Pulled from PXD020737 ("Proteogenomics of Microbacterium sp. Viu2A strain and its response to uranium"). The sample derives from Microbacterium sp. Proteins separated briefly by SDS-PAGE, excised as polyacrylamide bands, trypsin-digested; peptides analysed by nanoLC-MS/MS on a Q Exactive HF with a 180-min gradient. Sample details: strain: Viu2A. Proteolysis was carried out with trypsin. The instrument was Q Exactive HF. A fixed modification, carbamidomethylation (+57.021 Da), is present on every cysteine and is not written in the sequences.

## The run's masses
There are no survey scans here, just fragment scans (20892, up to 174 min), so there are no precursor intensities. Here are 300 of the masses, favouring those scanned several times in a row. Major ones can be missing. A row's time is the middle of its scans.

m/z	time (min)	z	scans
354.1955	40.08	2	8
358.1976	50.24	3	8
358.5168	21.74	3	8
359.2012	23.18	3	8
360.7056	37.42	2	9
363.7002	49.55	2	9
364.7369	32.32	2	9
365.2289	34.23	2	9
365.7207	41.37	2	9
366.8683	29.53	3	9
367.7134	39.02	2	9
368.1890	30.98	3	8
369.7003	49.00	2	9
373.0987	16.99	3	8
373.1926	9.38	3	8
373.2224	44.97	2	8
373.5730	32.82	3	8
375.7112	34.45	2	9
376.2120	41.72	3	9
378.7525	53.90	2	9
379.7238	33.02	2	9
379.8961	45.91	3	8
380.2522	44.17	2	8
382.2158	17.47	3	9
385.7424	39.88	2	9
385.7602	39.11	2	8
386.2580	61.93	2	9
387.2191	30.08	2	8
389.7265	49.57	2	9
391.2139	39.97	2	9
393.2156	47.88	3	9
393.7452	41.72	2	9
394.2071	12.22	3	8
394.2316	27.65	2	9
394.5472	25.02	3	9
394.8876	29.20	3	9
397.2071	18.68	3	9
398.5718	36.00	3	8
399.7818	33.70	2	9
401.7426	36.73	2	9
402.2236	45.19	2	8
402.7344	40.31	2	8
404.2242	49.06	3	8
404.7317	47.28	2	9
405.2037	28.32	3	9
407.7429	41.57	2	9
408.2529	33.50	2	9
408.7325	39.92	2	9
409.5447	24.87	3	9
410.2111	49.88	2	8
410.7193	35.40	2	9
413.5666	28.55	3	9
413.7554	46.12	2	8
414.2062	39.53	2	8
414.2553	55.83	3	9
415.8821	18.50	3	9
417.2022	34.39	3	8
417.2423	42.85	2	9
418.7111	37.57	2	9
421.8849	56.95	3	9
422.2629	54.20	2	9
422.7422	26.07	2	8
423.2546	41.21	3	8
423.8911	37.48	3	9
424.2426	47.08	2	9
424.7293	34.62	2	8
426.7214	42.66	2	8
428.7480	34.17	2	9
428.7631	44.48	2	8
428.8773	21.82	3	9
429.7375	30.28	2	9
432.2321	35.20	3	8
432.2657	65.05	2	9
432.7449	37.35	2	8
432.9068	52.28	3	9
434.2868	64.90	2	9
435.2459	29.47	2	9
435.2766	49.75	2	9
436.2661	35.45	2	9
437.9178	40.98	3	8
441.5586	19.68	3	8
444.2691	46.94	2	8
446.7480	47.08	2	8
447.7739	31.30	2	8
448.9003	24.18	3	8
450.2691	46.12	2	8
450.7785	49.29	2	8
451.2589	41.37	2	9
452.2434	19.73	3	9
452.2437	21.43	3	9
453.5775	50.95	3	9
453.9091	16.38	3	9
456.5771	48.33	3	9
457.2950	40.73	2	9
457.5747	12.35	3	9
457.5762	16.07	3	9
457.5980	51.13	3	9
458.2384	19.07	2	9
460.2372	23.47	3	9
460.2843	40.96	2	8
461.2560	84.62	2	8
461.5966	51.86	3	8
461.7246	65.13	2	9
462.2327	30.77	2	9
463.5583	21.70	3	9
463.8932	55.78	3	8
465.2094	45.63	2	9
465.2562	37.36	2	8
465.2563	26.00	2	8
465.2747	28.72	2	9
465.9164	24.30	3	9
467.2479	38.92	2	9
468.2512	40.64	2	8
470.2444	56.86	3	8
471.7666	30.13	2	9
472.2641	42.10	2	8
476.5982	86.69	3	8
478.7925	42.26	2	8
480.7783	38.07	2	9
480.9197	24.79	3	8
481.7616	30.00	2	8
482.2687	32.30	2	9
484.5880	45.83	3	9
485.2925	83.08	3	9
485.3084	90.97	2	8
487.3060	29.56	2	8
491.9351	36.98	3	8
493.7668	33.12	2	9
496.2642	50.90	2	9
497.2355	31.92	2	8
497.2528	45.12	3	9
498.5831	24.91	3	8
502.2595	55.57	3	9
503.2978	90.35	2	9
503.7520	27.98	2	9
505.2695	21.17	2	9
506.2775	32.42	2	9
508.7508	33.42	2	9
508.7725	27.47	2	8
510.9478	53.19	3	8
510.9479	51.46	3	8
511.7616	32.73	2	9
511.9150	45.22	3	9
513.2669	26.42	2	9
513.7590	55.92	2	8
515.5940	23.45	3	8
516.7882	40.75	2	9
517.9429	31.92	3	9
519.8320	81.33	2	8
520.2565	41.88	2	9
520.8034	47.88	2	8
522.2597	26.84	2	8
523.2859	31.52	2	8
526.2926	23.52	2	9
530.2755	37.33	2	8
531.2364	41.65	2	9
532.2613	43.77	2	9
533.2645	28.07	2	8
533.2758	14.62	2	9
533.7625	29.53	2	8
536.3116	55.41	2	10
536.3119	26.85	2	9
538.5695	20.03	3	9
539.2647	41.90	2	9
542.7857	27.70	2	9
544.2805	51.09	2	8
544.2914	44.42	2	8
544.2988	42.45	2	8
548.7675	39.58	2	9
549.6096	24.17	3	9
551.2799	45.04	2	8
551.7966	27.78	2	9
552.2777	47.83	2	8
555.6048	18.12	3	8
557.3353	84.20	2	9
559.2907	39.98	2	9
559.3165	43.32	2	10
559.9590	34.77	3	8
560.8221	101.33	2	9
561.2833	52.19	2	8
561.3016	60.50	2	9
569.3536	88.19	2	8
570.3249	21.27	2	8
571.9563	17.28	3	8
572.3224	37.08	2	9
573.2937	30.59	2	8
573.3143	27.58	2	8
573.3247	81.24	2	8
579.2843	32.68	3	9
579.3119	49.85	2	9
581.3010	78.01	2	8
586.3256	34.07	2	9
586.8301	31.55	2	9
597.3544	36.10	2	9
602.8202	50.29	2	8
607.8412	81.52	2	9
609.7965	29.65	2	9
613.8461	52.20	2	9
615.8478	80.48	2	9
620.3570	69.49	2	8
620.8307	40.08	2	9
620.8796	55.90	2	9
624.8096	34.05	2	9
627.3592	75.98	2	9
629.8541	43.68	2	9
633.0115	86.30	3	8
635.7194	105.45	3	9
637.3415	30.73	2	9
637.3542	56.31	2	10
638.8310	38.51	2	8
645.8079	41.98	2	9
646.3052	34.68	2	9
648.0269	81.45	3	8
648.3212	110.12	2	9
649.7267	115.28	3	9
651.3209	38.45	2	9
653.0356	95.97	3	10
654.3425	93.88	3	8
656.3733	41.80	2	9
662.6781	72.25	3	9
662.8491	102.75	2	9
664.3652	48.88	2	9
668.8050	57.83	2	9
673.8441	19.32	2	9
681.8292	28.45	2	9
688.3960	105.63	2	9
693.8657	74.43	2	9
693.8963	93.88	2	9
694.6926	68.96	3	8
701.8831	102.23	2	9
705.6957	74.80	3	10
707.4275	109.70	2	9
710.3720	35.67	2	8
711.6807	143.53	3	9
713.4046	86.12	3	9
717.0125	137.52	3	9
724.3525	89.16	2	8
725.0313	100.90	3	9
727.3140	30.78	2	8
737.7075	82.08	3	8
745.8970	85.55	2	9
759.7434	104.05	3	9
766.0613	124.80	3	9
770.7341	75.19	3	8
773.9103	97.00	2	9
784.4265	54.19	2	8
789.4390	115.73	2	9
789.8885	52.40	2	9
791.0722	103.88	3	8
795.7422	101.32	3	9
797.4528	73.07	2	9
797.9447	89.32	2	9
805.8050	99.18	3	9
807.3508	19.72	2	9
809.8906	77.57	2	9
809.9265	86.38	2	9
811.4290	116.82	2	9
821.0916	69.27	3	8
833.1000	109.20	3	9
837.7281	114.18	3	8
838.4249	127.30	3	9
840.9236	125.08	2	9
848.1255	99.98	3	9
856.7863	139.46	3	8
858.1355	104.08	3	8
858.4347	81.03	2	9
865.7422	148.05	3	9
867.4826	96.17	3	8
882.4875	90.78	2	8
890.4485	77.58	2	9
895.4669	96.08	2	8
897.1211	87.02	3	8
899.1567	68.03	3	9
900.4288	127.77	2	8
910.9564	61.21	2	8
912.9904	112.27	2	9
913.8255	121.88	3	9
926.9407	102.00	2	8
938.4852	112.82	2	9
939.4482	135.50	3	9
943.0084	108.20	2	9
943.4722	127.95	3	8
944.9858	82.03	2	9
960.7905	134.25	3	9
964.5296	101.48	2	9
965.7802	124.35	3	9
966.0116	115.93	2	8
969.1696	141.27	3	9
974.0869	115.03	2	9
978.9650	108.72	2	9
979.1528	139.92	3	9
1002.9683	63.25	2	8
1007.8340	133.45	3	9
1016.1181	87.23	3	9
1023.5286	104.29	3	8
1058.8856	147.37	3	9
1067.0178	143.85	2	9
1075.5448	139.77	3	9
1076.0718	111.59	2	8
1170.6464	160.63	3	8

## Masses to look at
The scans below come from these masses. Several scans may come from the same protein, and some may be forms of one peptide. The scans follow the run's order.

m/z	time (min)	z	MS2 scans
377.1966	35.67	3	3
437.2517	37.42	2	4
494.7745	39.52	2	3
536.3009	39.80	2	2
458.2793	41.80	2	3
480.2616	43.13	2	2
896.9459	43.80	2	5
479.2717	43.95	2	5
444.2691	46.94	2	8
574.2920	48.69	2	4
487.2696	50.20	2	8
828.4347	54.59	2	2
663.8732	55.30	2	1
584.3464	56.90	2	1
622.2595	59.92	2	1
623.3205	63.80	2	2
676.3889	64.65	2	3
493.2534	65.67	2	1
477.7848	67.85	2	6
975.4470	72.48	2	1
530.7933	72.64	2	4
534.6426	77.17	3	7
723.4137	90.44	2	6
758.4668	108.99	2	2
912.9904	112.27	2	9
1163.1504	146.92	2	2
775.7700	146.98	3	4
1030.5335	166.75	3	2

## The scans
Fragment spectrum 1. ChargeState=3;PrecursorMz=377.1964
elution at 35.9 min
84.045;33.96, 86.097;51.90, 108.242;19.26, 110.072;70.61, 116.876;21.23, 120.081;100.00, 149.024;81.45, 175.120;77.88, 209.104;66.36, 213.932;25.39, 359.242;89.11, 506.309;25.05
What each peak is:
immonium F: 120.081
y3: 359.242
y1: 175.120
immonium H: 110.072
b2: 209.104
immonium L/I: 86.097
immonium Q-NH3: 84.045
y4: 506.309
Ranking:
  HAATDQFALR: 0.90
Source protein: Isopeptide-forming domain-containing fimbrial protein (NMQ05_00730, A0ACD4B607, Microbacterium maritypicum)

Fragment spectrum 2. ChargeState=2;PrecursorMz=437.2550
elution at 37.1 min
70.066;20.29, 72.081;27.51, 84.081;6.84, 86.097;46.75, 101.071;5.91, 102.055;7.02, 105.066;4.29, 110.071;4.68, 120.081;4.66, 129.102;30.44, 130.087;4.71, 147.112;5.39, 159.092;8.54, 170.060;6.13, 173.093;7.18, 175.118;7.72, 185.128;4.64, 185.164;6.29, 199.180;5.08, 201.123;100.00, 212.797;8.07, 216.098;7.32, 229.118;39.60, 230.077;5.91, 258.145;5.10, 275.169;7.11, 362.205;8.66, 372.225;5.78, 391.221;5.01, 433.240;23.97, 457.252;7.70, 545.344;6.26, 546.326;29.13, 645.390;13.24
What each peak is:
a2: 201.123
immonium L/I: 86.097
b2: 229.118
y1-H2O: 129.102
y5: 546.326
immonium V: 72.081
y4: 433.240
y6: 645.390
y3: 362.205
SQ internal: 216.098
y2: 275.169
immonium K-NH3: 84.081
immonium Q: 101.071
y1: 147.112
y2-NH3: 258.145
y1-NH3: 130.087
IA internal: 185.128
Ranking:
  DLVIASQK: 0.99
Source protein: Carbamoyl phosphate synthase small chain (carA, A0AAD3X6U0, Microbacterium maritypicum)

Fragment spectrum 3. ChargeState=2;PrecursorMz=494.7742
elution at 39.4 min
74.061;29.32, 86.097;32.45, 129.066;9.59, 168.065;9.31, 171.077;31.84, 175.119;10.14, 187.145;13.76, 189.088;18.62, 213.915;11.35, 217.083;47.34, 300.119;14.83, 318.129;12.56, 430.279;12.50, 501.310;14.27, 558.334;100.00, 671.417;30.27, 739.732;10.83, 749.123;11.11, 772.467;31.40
What each peak is:
y6: 558.334
b2: 217.083
immonium L/I: 86.097
y8: 772.467
y7: 671.417
a1: 74.061
a2: 189.088
b3-H2O: 300.119
y5: 501.310
b3: 318.129
y4: 430.279
y1: 175.119
GA internal: 129.066
Ranking:
  TDTLGAGVVR: 0.99
Source protein: Galactose-1-phosphate uridylyltransferase (galT, A0A4Y4BC72, Microbacterium maritypicum)

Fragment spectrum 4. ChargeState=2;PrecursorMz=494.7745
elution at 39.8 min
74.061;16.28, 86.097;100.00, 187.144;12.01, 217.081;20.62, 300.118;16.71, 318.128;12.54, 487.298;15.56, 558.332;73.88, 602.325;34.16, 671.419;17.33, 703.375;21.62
The same precursor as scan 3 and at about the same time. Shared peaks include scan 3's b2, b3, y6 and y7.
What each peak is:
immonium L/I: 86.097
y6: 558.332
b2: 217.081
y7: 671.419
b3-H2O: 300.118
a1: 74.061
b3: 318.128
Ranking:
  TDTLGAGVVR: 0.90
Source protein: Galactose-1-phosphate uridylyltransferase (galT, A0A4Y4BC72, Microbacterium maritypicum)

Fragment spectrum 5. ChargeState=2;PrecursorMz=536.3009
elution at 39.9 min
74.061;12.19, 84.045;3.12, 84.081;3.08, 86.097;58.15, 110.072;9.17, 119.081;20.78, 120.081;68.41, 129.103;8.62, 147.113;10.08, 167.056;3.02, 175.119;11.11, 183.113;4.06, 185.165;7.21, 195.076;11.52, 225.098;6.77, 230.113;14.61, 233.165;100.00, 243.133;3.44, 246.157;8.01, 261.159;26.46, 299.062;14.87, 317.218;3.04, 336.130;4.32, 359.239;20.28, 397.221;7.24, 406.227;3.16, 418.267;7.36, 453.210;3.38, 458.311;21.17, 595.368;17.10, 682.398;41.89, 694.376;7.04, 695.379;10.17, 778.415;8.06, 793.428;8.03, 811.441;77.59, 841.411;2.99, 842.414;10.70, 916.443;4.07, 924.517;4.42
What each peak is:
a2: 233.165
y7: 811.441
immonium F: 120.081
immonium L/I: 86.097
y6: 682.398
b2: 261.159
y4: 458.311
y3: 359.239
y5: 595.368
y1: 175.119
immonium H: 110.072
y7-H2O: 793.428
y2: 246.157
y7-H2O++: 397.221
SH internal: 225.098
y8: 924.517
IE internal: 243.133
ESHV internal: 453.210
y7++: 406.227
immonium E-H2O: 84.045
Ranking:
  FIESHVLAR: 0.99
Source protein: DNA-directed RNA polymerase subunit beta (rpoB, A0AAD3X169, Microbacterium maritypicum)

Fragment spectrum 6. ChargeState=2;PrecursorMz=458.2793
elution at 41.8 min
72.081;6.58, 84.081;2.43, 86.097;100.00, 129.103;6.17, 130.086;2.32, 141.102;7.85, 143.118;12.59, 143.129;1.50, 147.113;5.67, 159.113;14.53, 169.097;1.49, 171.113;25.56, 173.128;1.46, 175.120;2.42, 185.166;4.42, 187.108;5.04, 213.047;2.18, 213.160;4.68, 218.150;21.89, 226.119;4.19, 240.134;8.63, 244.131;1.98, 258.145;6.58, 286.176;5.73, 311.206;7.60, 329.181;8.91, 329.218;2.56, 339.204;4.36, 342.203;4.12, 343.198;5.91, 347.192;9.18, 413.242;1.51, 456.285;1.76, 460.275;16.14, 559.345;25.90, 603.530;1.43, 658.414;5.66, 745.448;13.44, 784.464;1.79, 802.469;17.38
What each peak is:
immonium L/I: 86.097
y5: 559.345
b2: 171.113
y2: 218.150
y8: 802.469
y4: 460.275
SV-CO internal: 159.113
y7: 745.448
a2: 143.118
y3: 347.192
y3-H2O: 329.181
b3-H2O: 240.134
immonium V: 72.081
b3: 258.145
y1-H2O: 129.103
GSVV internal: 343.198
SVV internal: 286.176
y1: 147.113
y6: 658.414
SV internal: 187.108
VI internal: 213.160
VI-CO internal: 185.166
b4-H2O: 339.204
GSV-H2O internal: 226.119
VIE internal: 342.203
immonium K-NH3: 84.081
y1-NH3: 130.086
GSV internal: 244.131
y8-H2O: 784.464
b5: 456.285
VIEA internal: 413.242
SV-H2O internal: 169.097
Ranking:
  LGSVVIEAK: 0.99
Source protein: Energy-dependent translational throttle protein EttA (ettA, A0ACD4B1E5, Microbacterium maritypicum)

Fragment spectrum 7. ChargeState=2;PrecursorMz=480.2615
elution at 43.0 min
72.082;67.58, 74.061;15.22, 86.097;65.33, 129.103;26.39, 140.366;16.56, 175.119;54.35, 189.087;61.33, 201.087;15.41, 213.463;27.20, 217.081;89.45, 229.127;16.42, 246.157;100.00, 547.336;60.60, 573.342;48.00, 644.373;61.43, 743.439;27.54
What each peak is:
y2: 246.157
b2: 217.081
immonium V: 72.082
immonium L/I: 86.097
y6: 644.373
a2: 189.087
y1: 175.119
y5: 573.342
y7: 743.439
y2-NH3: 229.127
Ranking:
  SEVAVLDAR: 0.99
Source protein: ABC transporter ATP-binding protein (PWF71_17335, A0AAJ5VB97, Microbacterium maritypicum)

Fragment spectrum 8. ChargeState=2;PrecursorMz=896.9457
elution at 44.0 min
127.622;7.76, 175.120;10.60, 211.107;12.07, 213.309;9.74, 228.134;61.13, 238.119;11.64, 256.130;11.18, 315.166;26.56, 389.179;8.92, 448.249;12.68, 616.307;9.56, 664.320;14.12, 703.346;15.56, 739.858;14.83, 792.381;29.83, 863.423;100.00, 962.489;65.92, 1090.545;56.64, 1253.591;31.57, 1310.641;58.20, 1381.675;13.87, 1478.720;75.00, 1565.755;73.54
What each peak is:
y8: 863.423
y14: 1478.720
y15: 1565.755
y9: 962.489
b2: 228.134
y12: 1310.641
y10: 1090.545
y11: 1253.591
y7: 792.381
b3: 315.166
b7: 703.346
y14++: 739.858
y6: 664.320
y13: 1381.675
y4: 448.249
b2-NH3: 211.107
SPA-H2O internal: 238.119
SPA internal: 256.130
y1: 175.120
PAGYQV internal: 616.307
PAGY internal: 389.179
Ranking:
  VQSPAGYQVAQTDATTR: 0.99
Source protein: Isopeptide-forming domain-containing fimbrial protein (NMQ05_00730, A0ACD4B607, Microbacterium maritypicum)

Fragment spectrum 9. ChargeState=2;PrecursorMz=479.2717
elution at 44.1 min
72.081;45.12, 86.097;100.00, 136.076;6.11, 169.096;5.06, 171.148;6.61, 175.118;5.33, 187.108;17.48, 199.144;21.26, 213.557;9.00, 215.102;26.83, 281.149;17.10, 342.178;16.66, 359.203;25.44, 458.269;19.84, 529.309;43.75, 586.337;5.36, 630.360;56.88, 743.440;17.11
What each peak is:
immonium L/I: 86.097
y6: 630.360
immonium V: 72.081
y5: 529.309
b2: 215.102
y3: 359.203
y4: 458.269
a2: 187.108
y7: 743.440
y3-NH3: 342.178
y1: 175.118
Ranking:
  VDITAVPSR: 0.99
Source protein: Phenylalanine--tRNA ligase alpha subunit (pheS, A0A4Y4B6A5, Microbacterium maritypicum)

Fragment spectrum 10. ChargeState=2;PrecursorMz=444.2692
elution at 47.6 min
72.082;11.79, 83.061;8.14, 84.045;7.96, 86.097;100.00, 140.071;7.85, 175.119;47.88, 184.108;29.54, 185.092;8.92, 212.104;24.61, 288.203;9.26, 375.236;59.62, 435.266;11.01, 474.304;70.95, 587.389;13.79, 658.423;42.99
What each peak is:
immonium L/I: 86.097
y4: 474.304
y3: 375.236
y1: 175.119
y6: 658.423
b2-H2O: 212.104
y5: 587.389
immonium V: 72.082
prec-H2O++: 435.266
y2: 288.203
immonium Q-NH3: 84.045
Ranking:
  QTALVSLR: 0.99
Source protein: F0F1 ATP synthase subunit B (NMQ05_10740, A0ACD4B1V9, Microbacterium maritypicum)

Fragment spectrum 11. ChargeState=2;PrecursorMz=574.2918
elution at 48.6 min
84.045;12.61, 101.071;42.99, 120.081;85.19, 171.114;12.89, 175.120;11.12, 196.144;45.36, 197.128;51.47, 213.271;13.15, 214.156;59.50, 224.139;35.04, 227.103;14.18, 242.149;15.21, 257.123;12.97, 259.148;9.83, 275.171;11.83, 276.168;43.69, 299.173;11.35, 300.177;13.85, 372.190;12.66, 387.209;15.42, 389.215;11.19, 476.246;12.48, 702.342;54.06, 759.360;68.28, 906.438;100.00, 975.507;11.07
What each peak is:
y8: 906.438
immonium F: 120.081
y7: 759.360
a2: 214.156
y6: 702.342
y2: 276.168
a1: 101.071
b2-H2O: 224.139
b2: 242.149
PE internal: 227.103
b3-NH3: 372.190
immonium E-H2O: 84.045
y4: 476.246
b3: 389.215
y1: 175.120
Ranking:
  QLFGPEAETR: 0.99
Source protein: Phenylalanine--tRNA ligase alpha subunit (pheS, A0A4Y4B6A5, Microbacterium maritypicum)

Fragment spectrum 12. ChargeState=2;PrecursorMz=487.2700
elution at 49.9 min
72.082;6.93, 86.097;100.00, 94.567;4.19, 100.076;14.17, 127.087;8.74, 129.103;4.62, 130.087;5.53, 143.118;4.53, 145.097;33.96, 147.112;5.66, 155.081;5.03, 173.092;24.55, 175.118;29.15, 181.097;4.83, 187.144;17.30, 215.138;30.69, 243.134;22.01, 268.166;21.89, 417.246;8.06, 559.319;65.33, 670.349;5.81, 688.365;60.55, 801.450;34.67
What each peak is:
immonium L/I: 86.097
y5: 559.319
y6: 688.365
y7: 801.450
a2: 145.097
TL internal: 215.138
y1: 175.118
b2: 173.092
LE internal: 243.134
b3-H2O: 268.166
TL-CO internal: 187.144
y3: 417.246
y6-H2O: 670.349
b2-H2O: 155.081
Ranking:
  ATLEAALER: 0.99
Source protein: FAD-binding protein (NMQ05_03100, A0ACD4B7N3, Microbacterium maritypicum)

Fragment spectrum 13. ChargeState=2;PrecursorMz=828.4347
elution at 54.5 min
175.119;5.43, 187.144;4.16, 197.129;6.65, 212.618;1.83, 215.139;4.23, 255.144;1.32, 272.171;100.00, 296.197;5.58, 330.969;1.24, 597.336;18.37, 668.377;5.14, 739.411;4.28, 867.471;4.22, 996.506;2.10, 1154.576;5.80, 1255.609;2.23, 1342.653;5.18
What each peak is:
y2: 272.171
y5: 597.336
b2-H2O: 197.129
y11: 1154.576
b3-H2O: 296.197
y1: 175.119
y13: 1342.653
y6: 668.377
y7: 739.411
b2: 215.139
y8: 867.471
a2: 187.144
y12: 1255.609
y9: 996.506
y2-NH3: 255.144
Ranking:
  LTVSTGTEQAAPIDPR: 0.99
Source protein: DUF177 domain-containing protein (NMQ05_09805, A0ACD4BAP4, Microbacterium maritypicum)

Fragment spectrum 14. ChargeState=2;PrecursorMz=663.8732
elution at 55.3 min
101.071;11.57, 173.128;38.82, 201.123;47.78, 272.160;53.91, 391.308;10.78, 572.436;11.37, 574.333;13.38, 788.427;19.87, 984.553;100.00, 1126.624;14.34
What each peak is:
y9: 984.553
b3: 272.160
b2: 201.123
a2: 173.128
y7: 788.427
y11: 1126.624
y5: 574.333
immonium Q: 101.071
Ranking:
  TVAAPVVDGTQLR: 0.90
Source protein: Isopeptide-forming domain-containing fimbrial protein (NMQ05_00730, A0ACD4B607, Microbacterium maritypicum)

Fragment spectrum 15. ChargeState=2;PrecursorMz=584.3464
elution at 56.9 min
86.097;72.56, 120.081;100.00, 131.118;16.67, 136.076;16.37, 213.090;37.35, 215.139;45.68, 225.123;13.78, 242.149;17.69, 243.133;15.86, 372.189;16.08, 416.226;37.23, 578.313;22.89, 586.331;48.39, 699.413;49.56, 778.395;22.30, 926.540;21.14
What each peak is:
immonium L/I: 86.097
y7: 699.413
y6: 586.331
y4: 416.226
y9: 926.540
b2: 242.149
b2-NH3: 225.123
Ranking:
  IQQVLGISPGR: 0.90
Source protein: CCA tRNA nucleotidyltransferase (F6W70_17030, A0AAD3WZQ4, Microbacterium maritypicum)

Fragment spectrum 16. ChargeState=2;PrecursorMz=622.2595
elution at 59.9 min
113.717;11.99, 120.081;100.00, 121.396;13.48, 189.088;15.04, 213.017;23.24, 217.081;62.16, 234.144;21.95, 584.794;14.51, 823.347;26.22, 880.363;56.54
What each peak is:
immonium F: 120.081
b2: 217.081
y8: 880.363
y7: 823.347
y2: 234.144
a2: 189.088
Ranking:
  TDFGPDDFDSK: 0.90
Source protein: Exodeoxyribonuclease III (F6W70_15105, A0AAD3ZYR8, Microbacterium maritypicum)

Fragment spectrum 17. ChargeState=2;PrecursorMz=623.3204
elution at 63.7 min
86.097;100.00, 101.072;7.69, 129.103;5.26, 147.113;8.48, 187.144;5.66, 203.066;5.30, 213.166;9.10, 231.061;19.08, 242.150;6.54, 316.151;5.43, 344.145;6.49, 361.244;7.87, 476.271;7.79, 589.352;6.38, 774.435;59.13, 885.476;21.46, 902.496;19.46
What each peak is:
immonium L/I: 86.097
y7: 774.435
y8: 902.496
b2: 231.061
y1: 147.113
y3: 361.244
y4: 476.271
immonium Q: 101.072
IQ internal: 242.150
b3: 344.145
y5: 589.352
a3: 316.151
a2: 203.066
y1-H2O: 129.103
Ranking:
  DDIQGQLDTLK: 0.99
Source protein: WXG100 family type VII secretion target (F6W70_12220, A0AAD3X157, Microbacterium maritypicum)

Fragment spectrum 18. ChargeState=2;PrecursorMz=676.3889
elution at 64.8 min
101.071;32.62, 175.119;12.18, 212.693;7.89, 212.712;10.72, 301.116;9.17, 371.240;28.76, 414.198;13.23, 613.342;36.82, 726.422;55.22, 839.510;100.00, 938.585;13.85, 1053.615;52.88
What each peak is:
y7: 839.510
y6: 726.422
y9: 1053.615
y5: 613.342
immonium Q: 101.071
y3: 371.240
y8: 938.585
b4: 414.198
y1: 175.119
GQD internal: 301.116
Ranking:
  LGQDVLLNQPVR: 0.99
Source protein: FAD-dependent oxidoreductase (NMQ05_14310, A0ACD4B479, Microbacterium maritypicum)

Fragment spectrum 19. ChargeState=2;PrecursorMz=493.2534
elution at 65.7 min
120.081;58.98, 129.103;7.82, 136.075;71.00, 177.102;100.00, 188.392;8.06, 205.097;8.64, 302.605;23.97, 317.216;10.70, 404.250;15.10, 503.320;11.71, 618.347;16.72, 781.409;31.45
What each peak is:
a2: 177.102
immonium Y: 136.075
immonium F: 120.081
y7: 781.409
y6: 618.347
y4: 404.250
y5: 503.320
y3: 317.216
b2: 205.097
y1-H2O: 129.103
Ranking:
  GFYDVSGLK: 0.99
Source protein: Coproheme decarboxylase (chdC, A0AAJ5VAJ6, Microbacterium maritypicum)

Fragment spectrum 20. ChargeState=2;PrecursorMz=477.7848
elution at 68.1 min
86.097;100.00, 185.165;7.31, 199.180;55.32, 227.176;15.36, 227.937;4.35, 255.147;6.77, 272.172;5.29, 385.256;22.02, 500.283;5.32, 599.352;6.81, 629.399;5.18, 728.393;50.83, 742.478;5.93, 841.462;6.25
What each peak is:
immonium L/I: 86.097
a2: 199.180
y6: 728.393
y3: 385.256
b2: 227.176
y5: 599.352
y2-NH3: 255.147
y4: 500.283
y2: 272.172
Ranking:
  IIEVDLPR: 0.99
Source protein: Isopeptide-forming domain-containing fimbrial protein (NMQ05_00730, A0ACD4B607, Microbacterium maritypicum)

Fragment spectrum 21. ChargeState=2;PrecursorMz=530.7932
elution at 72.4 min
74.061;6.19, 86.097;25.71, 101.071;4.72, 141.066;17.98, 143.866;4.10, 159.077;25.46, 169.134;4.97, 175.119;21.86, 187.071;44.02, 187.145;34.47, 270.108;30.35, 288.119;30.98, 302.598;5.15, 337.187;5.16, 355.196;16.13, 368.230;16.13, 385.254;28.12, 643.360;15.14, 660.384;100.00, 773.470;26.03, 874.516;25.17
What each peak is:
y5: 660.384
b2: 187.071
b3: 288.119
b3-H2O: 270.108
y3: 385.254
y6: 773.470
immonium L/I: 86.097
a2: 159.077
y7: 874.516
y1: 175.119
y3-NH3: 368.230
y5-NH3: 643.360
immonium T: 74.061
immonium Q: 101.071
Ranking:
  GETIQFPLR: 0.99
Source protein: FKBP-type peptidyl-prolyl cis-trans isomerase (NMQ05_10475, A0ACD4B1Y4, Microbacterium maritypicum)

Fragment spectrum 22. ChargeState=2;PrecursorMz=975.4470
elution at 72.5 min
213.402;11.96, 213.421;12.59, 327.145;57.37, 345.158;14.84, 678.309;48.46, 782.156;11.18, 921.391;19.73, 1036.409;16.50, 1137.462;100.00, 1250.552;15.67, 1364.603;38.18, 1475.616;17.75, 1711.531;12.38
What each peak is:
y10: 1137.462
b3-H2O: 327.145
y6: 678.309
y12: 1364.603
y8: 921.391
y13-NH3: 1475.616
y9: 1036.409
y11: 1250.552
b3: 345.158
Ranking:
  WSALQNITDQDGTEESR: 0.90
Source protein: DUF177 domain-containing protein (NMQ05_09805, A0ACD4BAP4, Microbacterium maritypicum)

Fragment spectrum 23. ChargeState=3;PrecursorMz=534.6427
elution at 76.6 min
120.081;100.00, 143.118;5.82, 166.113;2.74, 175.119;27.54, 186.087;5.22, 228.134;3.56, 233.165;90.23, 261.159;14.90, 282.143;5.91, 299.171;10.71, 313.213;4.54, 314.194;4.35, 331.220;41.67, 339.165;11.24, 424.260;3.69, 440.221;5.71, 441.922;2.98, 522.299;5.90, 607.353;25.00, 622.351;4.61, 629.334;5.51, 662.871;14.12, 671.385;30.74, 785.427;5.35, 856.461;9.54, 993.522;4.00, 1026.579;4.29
What each peak is:
immonium F: 120.081
a2: 233.165
y2: 331.220
y13++: 671.385
y1: 175.119
y12++: 607.353
b2: 261.159
y13-NH3++: 662.871
IQG internal: 299.171
y8-NH3: 856.461
y10++: 522.299
y5-NH3: 629.334
y7-NH3: 785.427
QG internal: 186.087
y2-NH3: 314.194
y10-NH3: 1026.579
GLG internal: 228.134
y2++: 166.113
Ranking:
  FIQGLGLAGVTVDRR: 0.90
Source protein: Large ribosomal subunit protein bL20 (rplT, A0A4Y4B6B8, Microbacterium maritypicum)

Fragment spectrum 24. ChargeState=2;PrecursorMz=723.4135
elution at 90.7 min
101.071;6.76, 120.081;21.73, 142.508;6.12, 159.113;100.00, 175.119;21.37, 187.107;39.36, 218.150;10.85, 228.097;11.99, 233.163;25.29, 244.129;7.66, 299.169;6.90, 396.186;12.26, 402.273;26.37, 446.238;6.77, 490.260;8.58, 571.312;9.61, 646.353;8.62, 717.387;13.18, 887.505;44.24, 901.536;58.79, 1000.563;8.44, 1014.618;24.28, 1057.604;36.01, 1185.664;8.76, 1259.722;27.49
What each peak is:
y9: 887.505
b11: 1057.604
a2: 233.163
immonium F: 120.081
y1: 175.119
y7: 717.387
y5-H2O: 571.312
y12: 1185.664
y6: 646.353
y4: 490.260
y10: 1000.563
IQG internal: 299.169
b4: 446.238
immonium Q: 101.071
Ranking:
  FIQGLGLAGVTVDR: 0.90
Source protein: Large ribosomal subunit protein bL20 (rplT, A0A4Y4B6B8, Microbacterium maritypicum)
Likely interfering peptide: SVGSTLGLDTIALAK (2+), giving b2 187.107, y2 218.150, b3 244.129, y4 402.273, y9 901.536, y10 1014.618, y13 1259.722

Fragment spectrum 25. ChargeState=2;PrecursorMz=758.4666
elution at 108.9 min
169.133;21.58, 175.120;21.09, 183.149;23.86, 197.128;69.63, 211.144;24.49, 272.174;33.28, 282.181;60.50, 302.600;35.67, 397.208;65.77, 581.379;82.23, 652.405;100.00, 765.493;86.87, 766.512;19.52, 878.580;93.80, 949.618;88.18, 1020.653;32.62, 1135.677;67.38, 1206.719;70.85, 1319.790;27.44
What each peak is:
y6: 652.405
y8: 878.580
y9: 949.618
y7: 765.493
y5: 581.379
y12: 1206.719
b2: 197.128
y11: 1135.677
PLAD internal: 397.208
PLA internal: 282.181
y2: 272.174
y10: 1020.653
y13: 1319.790
PL internal: 211.144
PL-CO internal: 183.149
a2: 169.133
y1: 175.120
Ranking:
  VPLADAALLAPVIPR: 0.99
Source protein: 2-hydroxyhepta-2,4-diene-1,7-dioate isomerase (MTE01_19800, A0A4Y3QLD8, Microbacterium testaceum)

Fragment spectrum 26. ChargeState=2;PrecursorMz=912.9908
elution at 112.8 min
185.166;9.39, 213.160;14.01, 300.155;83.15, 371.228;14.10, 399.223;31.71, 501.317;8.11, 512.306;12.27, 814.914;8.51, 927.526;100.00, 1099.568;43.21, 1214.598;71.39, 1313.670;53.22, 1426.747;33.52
What each peak is:
y9: 927.526
b3: 300.155
y12: 1214.598
y13: 1313.670
y11: 1099.568
y14: 1426.747
b4: 399.223
a4: 371.228
LV internal: 213.160
b5: 512.306
LV-CO internal: 185.166
y5: 501.317
Ranking:
  ADLVLVDGDPLTDIAAAR: 0.90
Source protein: Amidohydrolase (DC432_14890, A0A2T7VZK8, Microbacterium testaceum)

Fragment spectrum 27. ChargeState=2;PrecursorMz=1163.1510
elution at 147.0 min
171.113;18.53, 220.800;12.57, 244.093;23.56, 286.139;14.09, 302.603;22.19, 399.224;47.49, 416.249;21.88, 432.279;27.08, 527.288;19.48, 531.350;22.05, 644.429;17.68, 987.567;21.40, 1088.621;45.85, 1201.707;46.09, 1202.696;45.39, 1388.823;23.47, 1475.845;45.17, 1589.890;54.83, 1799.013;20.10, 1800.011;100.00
What each peak is:
b4: 399.224
y11: 1201.707
y10: 1088.621
y4: 432.279
DQ internal: 244.093
y5: 531.350
y9: 987.567
y17: 1799.013
b5: 527.288
b2: 171.113
y6: 644.429
GLD internal: 286.139
Ranking:
  LGLDQPLNSSVLTVEDIVATIK: 0.90
Source protein: DNA-directed RNA polymerase subunit beta (rpoB, A0AAD3X169, Microbacterium maritypicum)

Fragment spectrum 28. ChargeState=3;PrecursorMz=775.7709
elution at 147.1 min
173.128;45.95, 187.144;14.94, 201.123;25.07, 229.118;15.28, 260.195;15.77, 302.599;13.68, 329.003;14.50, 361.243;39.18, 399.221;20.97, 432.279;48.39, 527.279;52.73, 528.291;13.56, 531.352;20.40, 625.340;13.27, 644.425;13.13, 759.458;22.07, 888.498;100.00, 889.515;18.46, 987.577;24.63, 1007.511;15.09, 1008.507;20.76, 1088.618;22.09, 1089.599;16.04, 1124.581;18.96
Same neutral mass as scan 27, at another charge and at about the same time. Recurring here: that scan's b4, b5, y4, y5, y6, y9 and y10.
What each peak is:
y8: 888.498
b5: 527.279
y4: 432.279
TV-CO internal: 173.128
y3: 361.243
TV internal: 201.123
y9: 987.577
y10: 1088.618
y7: 759.458
b4: 399.221
b10-NH3: 1008.507
y5: 531.352
b11: 1124.581
y2: 260.195
LD internal: 229.118
b10-H2O: 1007.511
y6: 644.425
Ranking:
  LGLDQPLNSSVLTVEDIVATIK: 0.99
Source protein: DNA-directed RNA polymerase subunit beta (rpoB, A0AAD3X169, Microbacterium maritypicum)

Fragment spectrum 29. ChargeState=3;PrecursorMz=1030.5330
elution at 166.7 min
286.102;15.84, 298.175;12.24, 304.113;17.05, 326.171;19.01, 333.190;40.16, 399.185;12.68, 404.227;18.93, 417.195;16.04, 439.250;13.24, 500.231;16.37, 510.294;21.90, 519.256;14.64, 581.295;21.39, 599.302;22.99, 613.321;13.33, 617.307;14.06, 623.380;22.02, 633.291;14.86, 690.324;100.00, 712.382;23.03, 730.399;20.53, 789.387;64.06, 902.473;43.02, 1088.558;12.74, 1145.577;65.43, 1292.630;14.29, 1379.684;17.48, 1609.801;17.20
What each peak is:
y6: 690.324
y10: 1145.577
y7: 789.387
y8: 902.473
y2: 333.190
b7-H2O: 712.382
PDLLAL internal: 623.380
PDLLA internal: 510.294
b7: 730.399
PDL internal: 326.171
y3: 404.227
y12: 1379.684
SDT internal: 304.113
b4: 417.195
SDT-H2O internal: 286.102
y5: 633.291
y4: 519.256
y11: 1292.630
b6-H2O: 613.321
y9: 1088.558
b4-H2O: 399.185
TVP internal: 298.175
Ranking:
  ISDTLTVPDLLALQTESFGWLVGNDAWK: 0.90
Source protein: DNA-directed RNA polymerase subunit beta (rpoB, A0AAD3X169, Microbacterium maritypicum)

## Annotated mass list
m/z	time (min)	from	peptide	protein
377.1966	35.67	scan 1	HAATDQFALR	Isopeptide-forming domain-containing fimbrial protein (A0ACD4B607)
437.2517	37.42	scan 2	DLVIASQK	carA
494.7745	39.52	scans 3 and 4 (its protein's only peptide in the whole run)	TDTLGAGVVR	galT (rests on one peptide)
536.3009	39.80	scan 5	FIESHVLAR	rpoB
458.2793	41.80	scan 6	LGSVVIEAK	ettA
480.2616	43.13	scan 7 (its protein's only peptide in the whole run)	SEVAVLDAR	ABC transporter ATP-binding protein (A0AAJ5VB97) (rests on one peptide)
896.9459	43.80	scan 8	VQSPAGYQVAQTDATTR	Isopeptide-forming domain-containing fimbrial protein (A0ACD4B607)
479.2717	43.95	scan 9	VDITAVPSR	pheS
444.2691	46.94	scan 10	QTALVSLR	F0F1 ATP synthase subunit B (A0ACD4B1V9)
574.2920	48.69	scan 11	QLFGPEAETR	pheS
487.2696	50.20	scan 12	ATLEAALER	FAD-binding protein (A0ACD4B7N3)
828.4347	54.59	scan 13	LTVSTGTEQAAPIDPR	DUF177 domain-containing protein (A0ACD4BAP4)
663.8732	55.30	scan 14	TVAAPVVDGTQLR	Isopeptide-forming domain-containing fimbrial protein (A0ACD4B607)
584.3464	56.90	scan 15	IQQVLGISPGR	CCA tRNA nucleotidyltransferase (A0AAD3WZQ4)
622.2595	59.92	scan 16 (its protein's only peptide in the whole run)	TDFGPDDFDSK	Exodeoxyribonuclease III (A0AAD3ZYR8) (rests on one peptide)
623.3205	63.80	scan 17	DDIQGQLDTLK	WXG100 family type VII secretion target (A0AAD3X157)
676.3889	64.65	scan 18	LGQDVLLNQPVR	FAD-dependent oxidoreductase (A0ACD4B479)
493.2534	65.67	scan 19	GFYDVSGLK	chdC
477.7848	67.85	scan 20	IIEVDLPR	Isopeptide-forming domain-containing fimbrial protein (A0ACD4B607)
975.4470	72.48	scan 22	WSALQNITDQDGTEESR	DUF177 domain-containing protein (A0ACD4BAP4)
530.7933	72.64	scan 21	GETIQFPLR	FKBP-type peptidyl-prolyl cis-trans isomerase (A0ACD4B1Y4)
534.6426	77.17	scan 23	FIQGLGLAGVTVDRR	rplT
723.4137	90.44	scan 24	FIQGLGLAGVTVDR	rplT
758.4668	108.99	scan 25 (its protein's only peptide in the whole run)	VPLADAALLAPVIPR	2-hydroxyhepta-2,4-diene-1,7-dioate isomerase (A0A4Y3QLD8) (rests on one peptide)
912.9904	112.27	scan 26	ADLVLVDGDPLTDIAAAR	Amidohydrolase (A0A2T7VZK8)
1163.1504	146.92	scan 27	LGLDQPLNSSVLTVEDIVATIK	rpoB
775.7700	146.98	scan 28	LGLDQPLNSSVLTVEDIVATIK	rpoB
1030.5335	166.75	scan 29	ISDTLTVPDLLALQTESFGWLVGNDAWK	rpoB

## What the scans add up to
- Scans 1, 8, 14 and 20: 4 peptides of Isopeptide-forming domain-containing fimbrial protein (NMQ05_00730, A0ACD4B607, Microbacterium maritypicum). These scans cover residues 243-250, 287-313 and 1592-1604 of its 1698 residues.
- Scans 5, 27, 28 and 29: 3 peptides of DNA-directed RNA polymerase subunit beta (rpoB, A0AAD3X169, Microbacterium maritypicum). These scans cover residues 27-54, 308-329 and 544-552 of its 1167 residues.
- Scans 9 and 11: 2 peptides of Phenylalanine--tRNA ligase alpha subunit (pheS, A0A4Y4B6A5, Microbacterium maritypicum). These scans cover residues 108-116 and 253-262 of its 354 residues.
- Scans 13 and 22: 2 peptides of DUF177 domain-containing protein (NMQ05_09805, A0ACD4BAP4, Microbacterium maritypicum). These scans cover residues 143-175 of its 182 residues.
- Scans 23 and 24: 2 peptides of Large ribosomal subunit protein bL20 (rplT, A0A4Y4B6B8, Microbacterium maritypicum). These scans cover residues 79-93 of its 128 residues.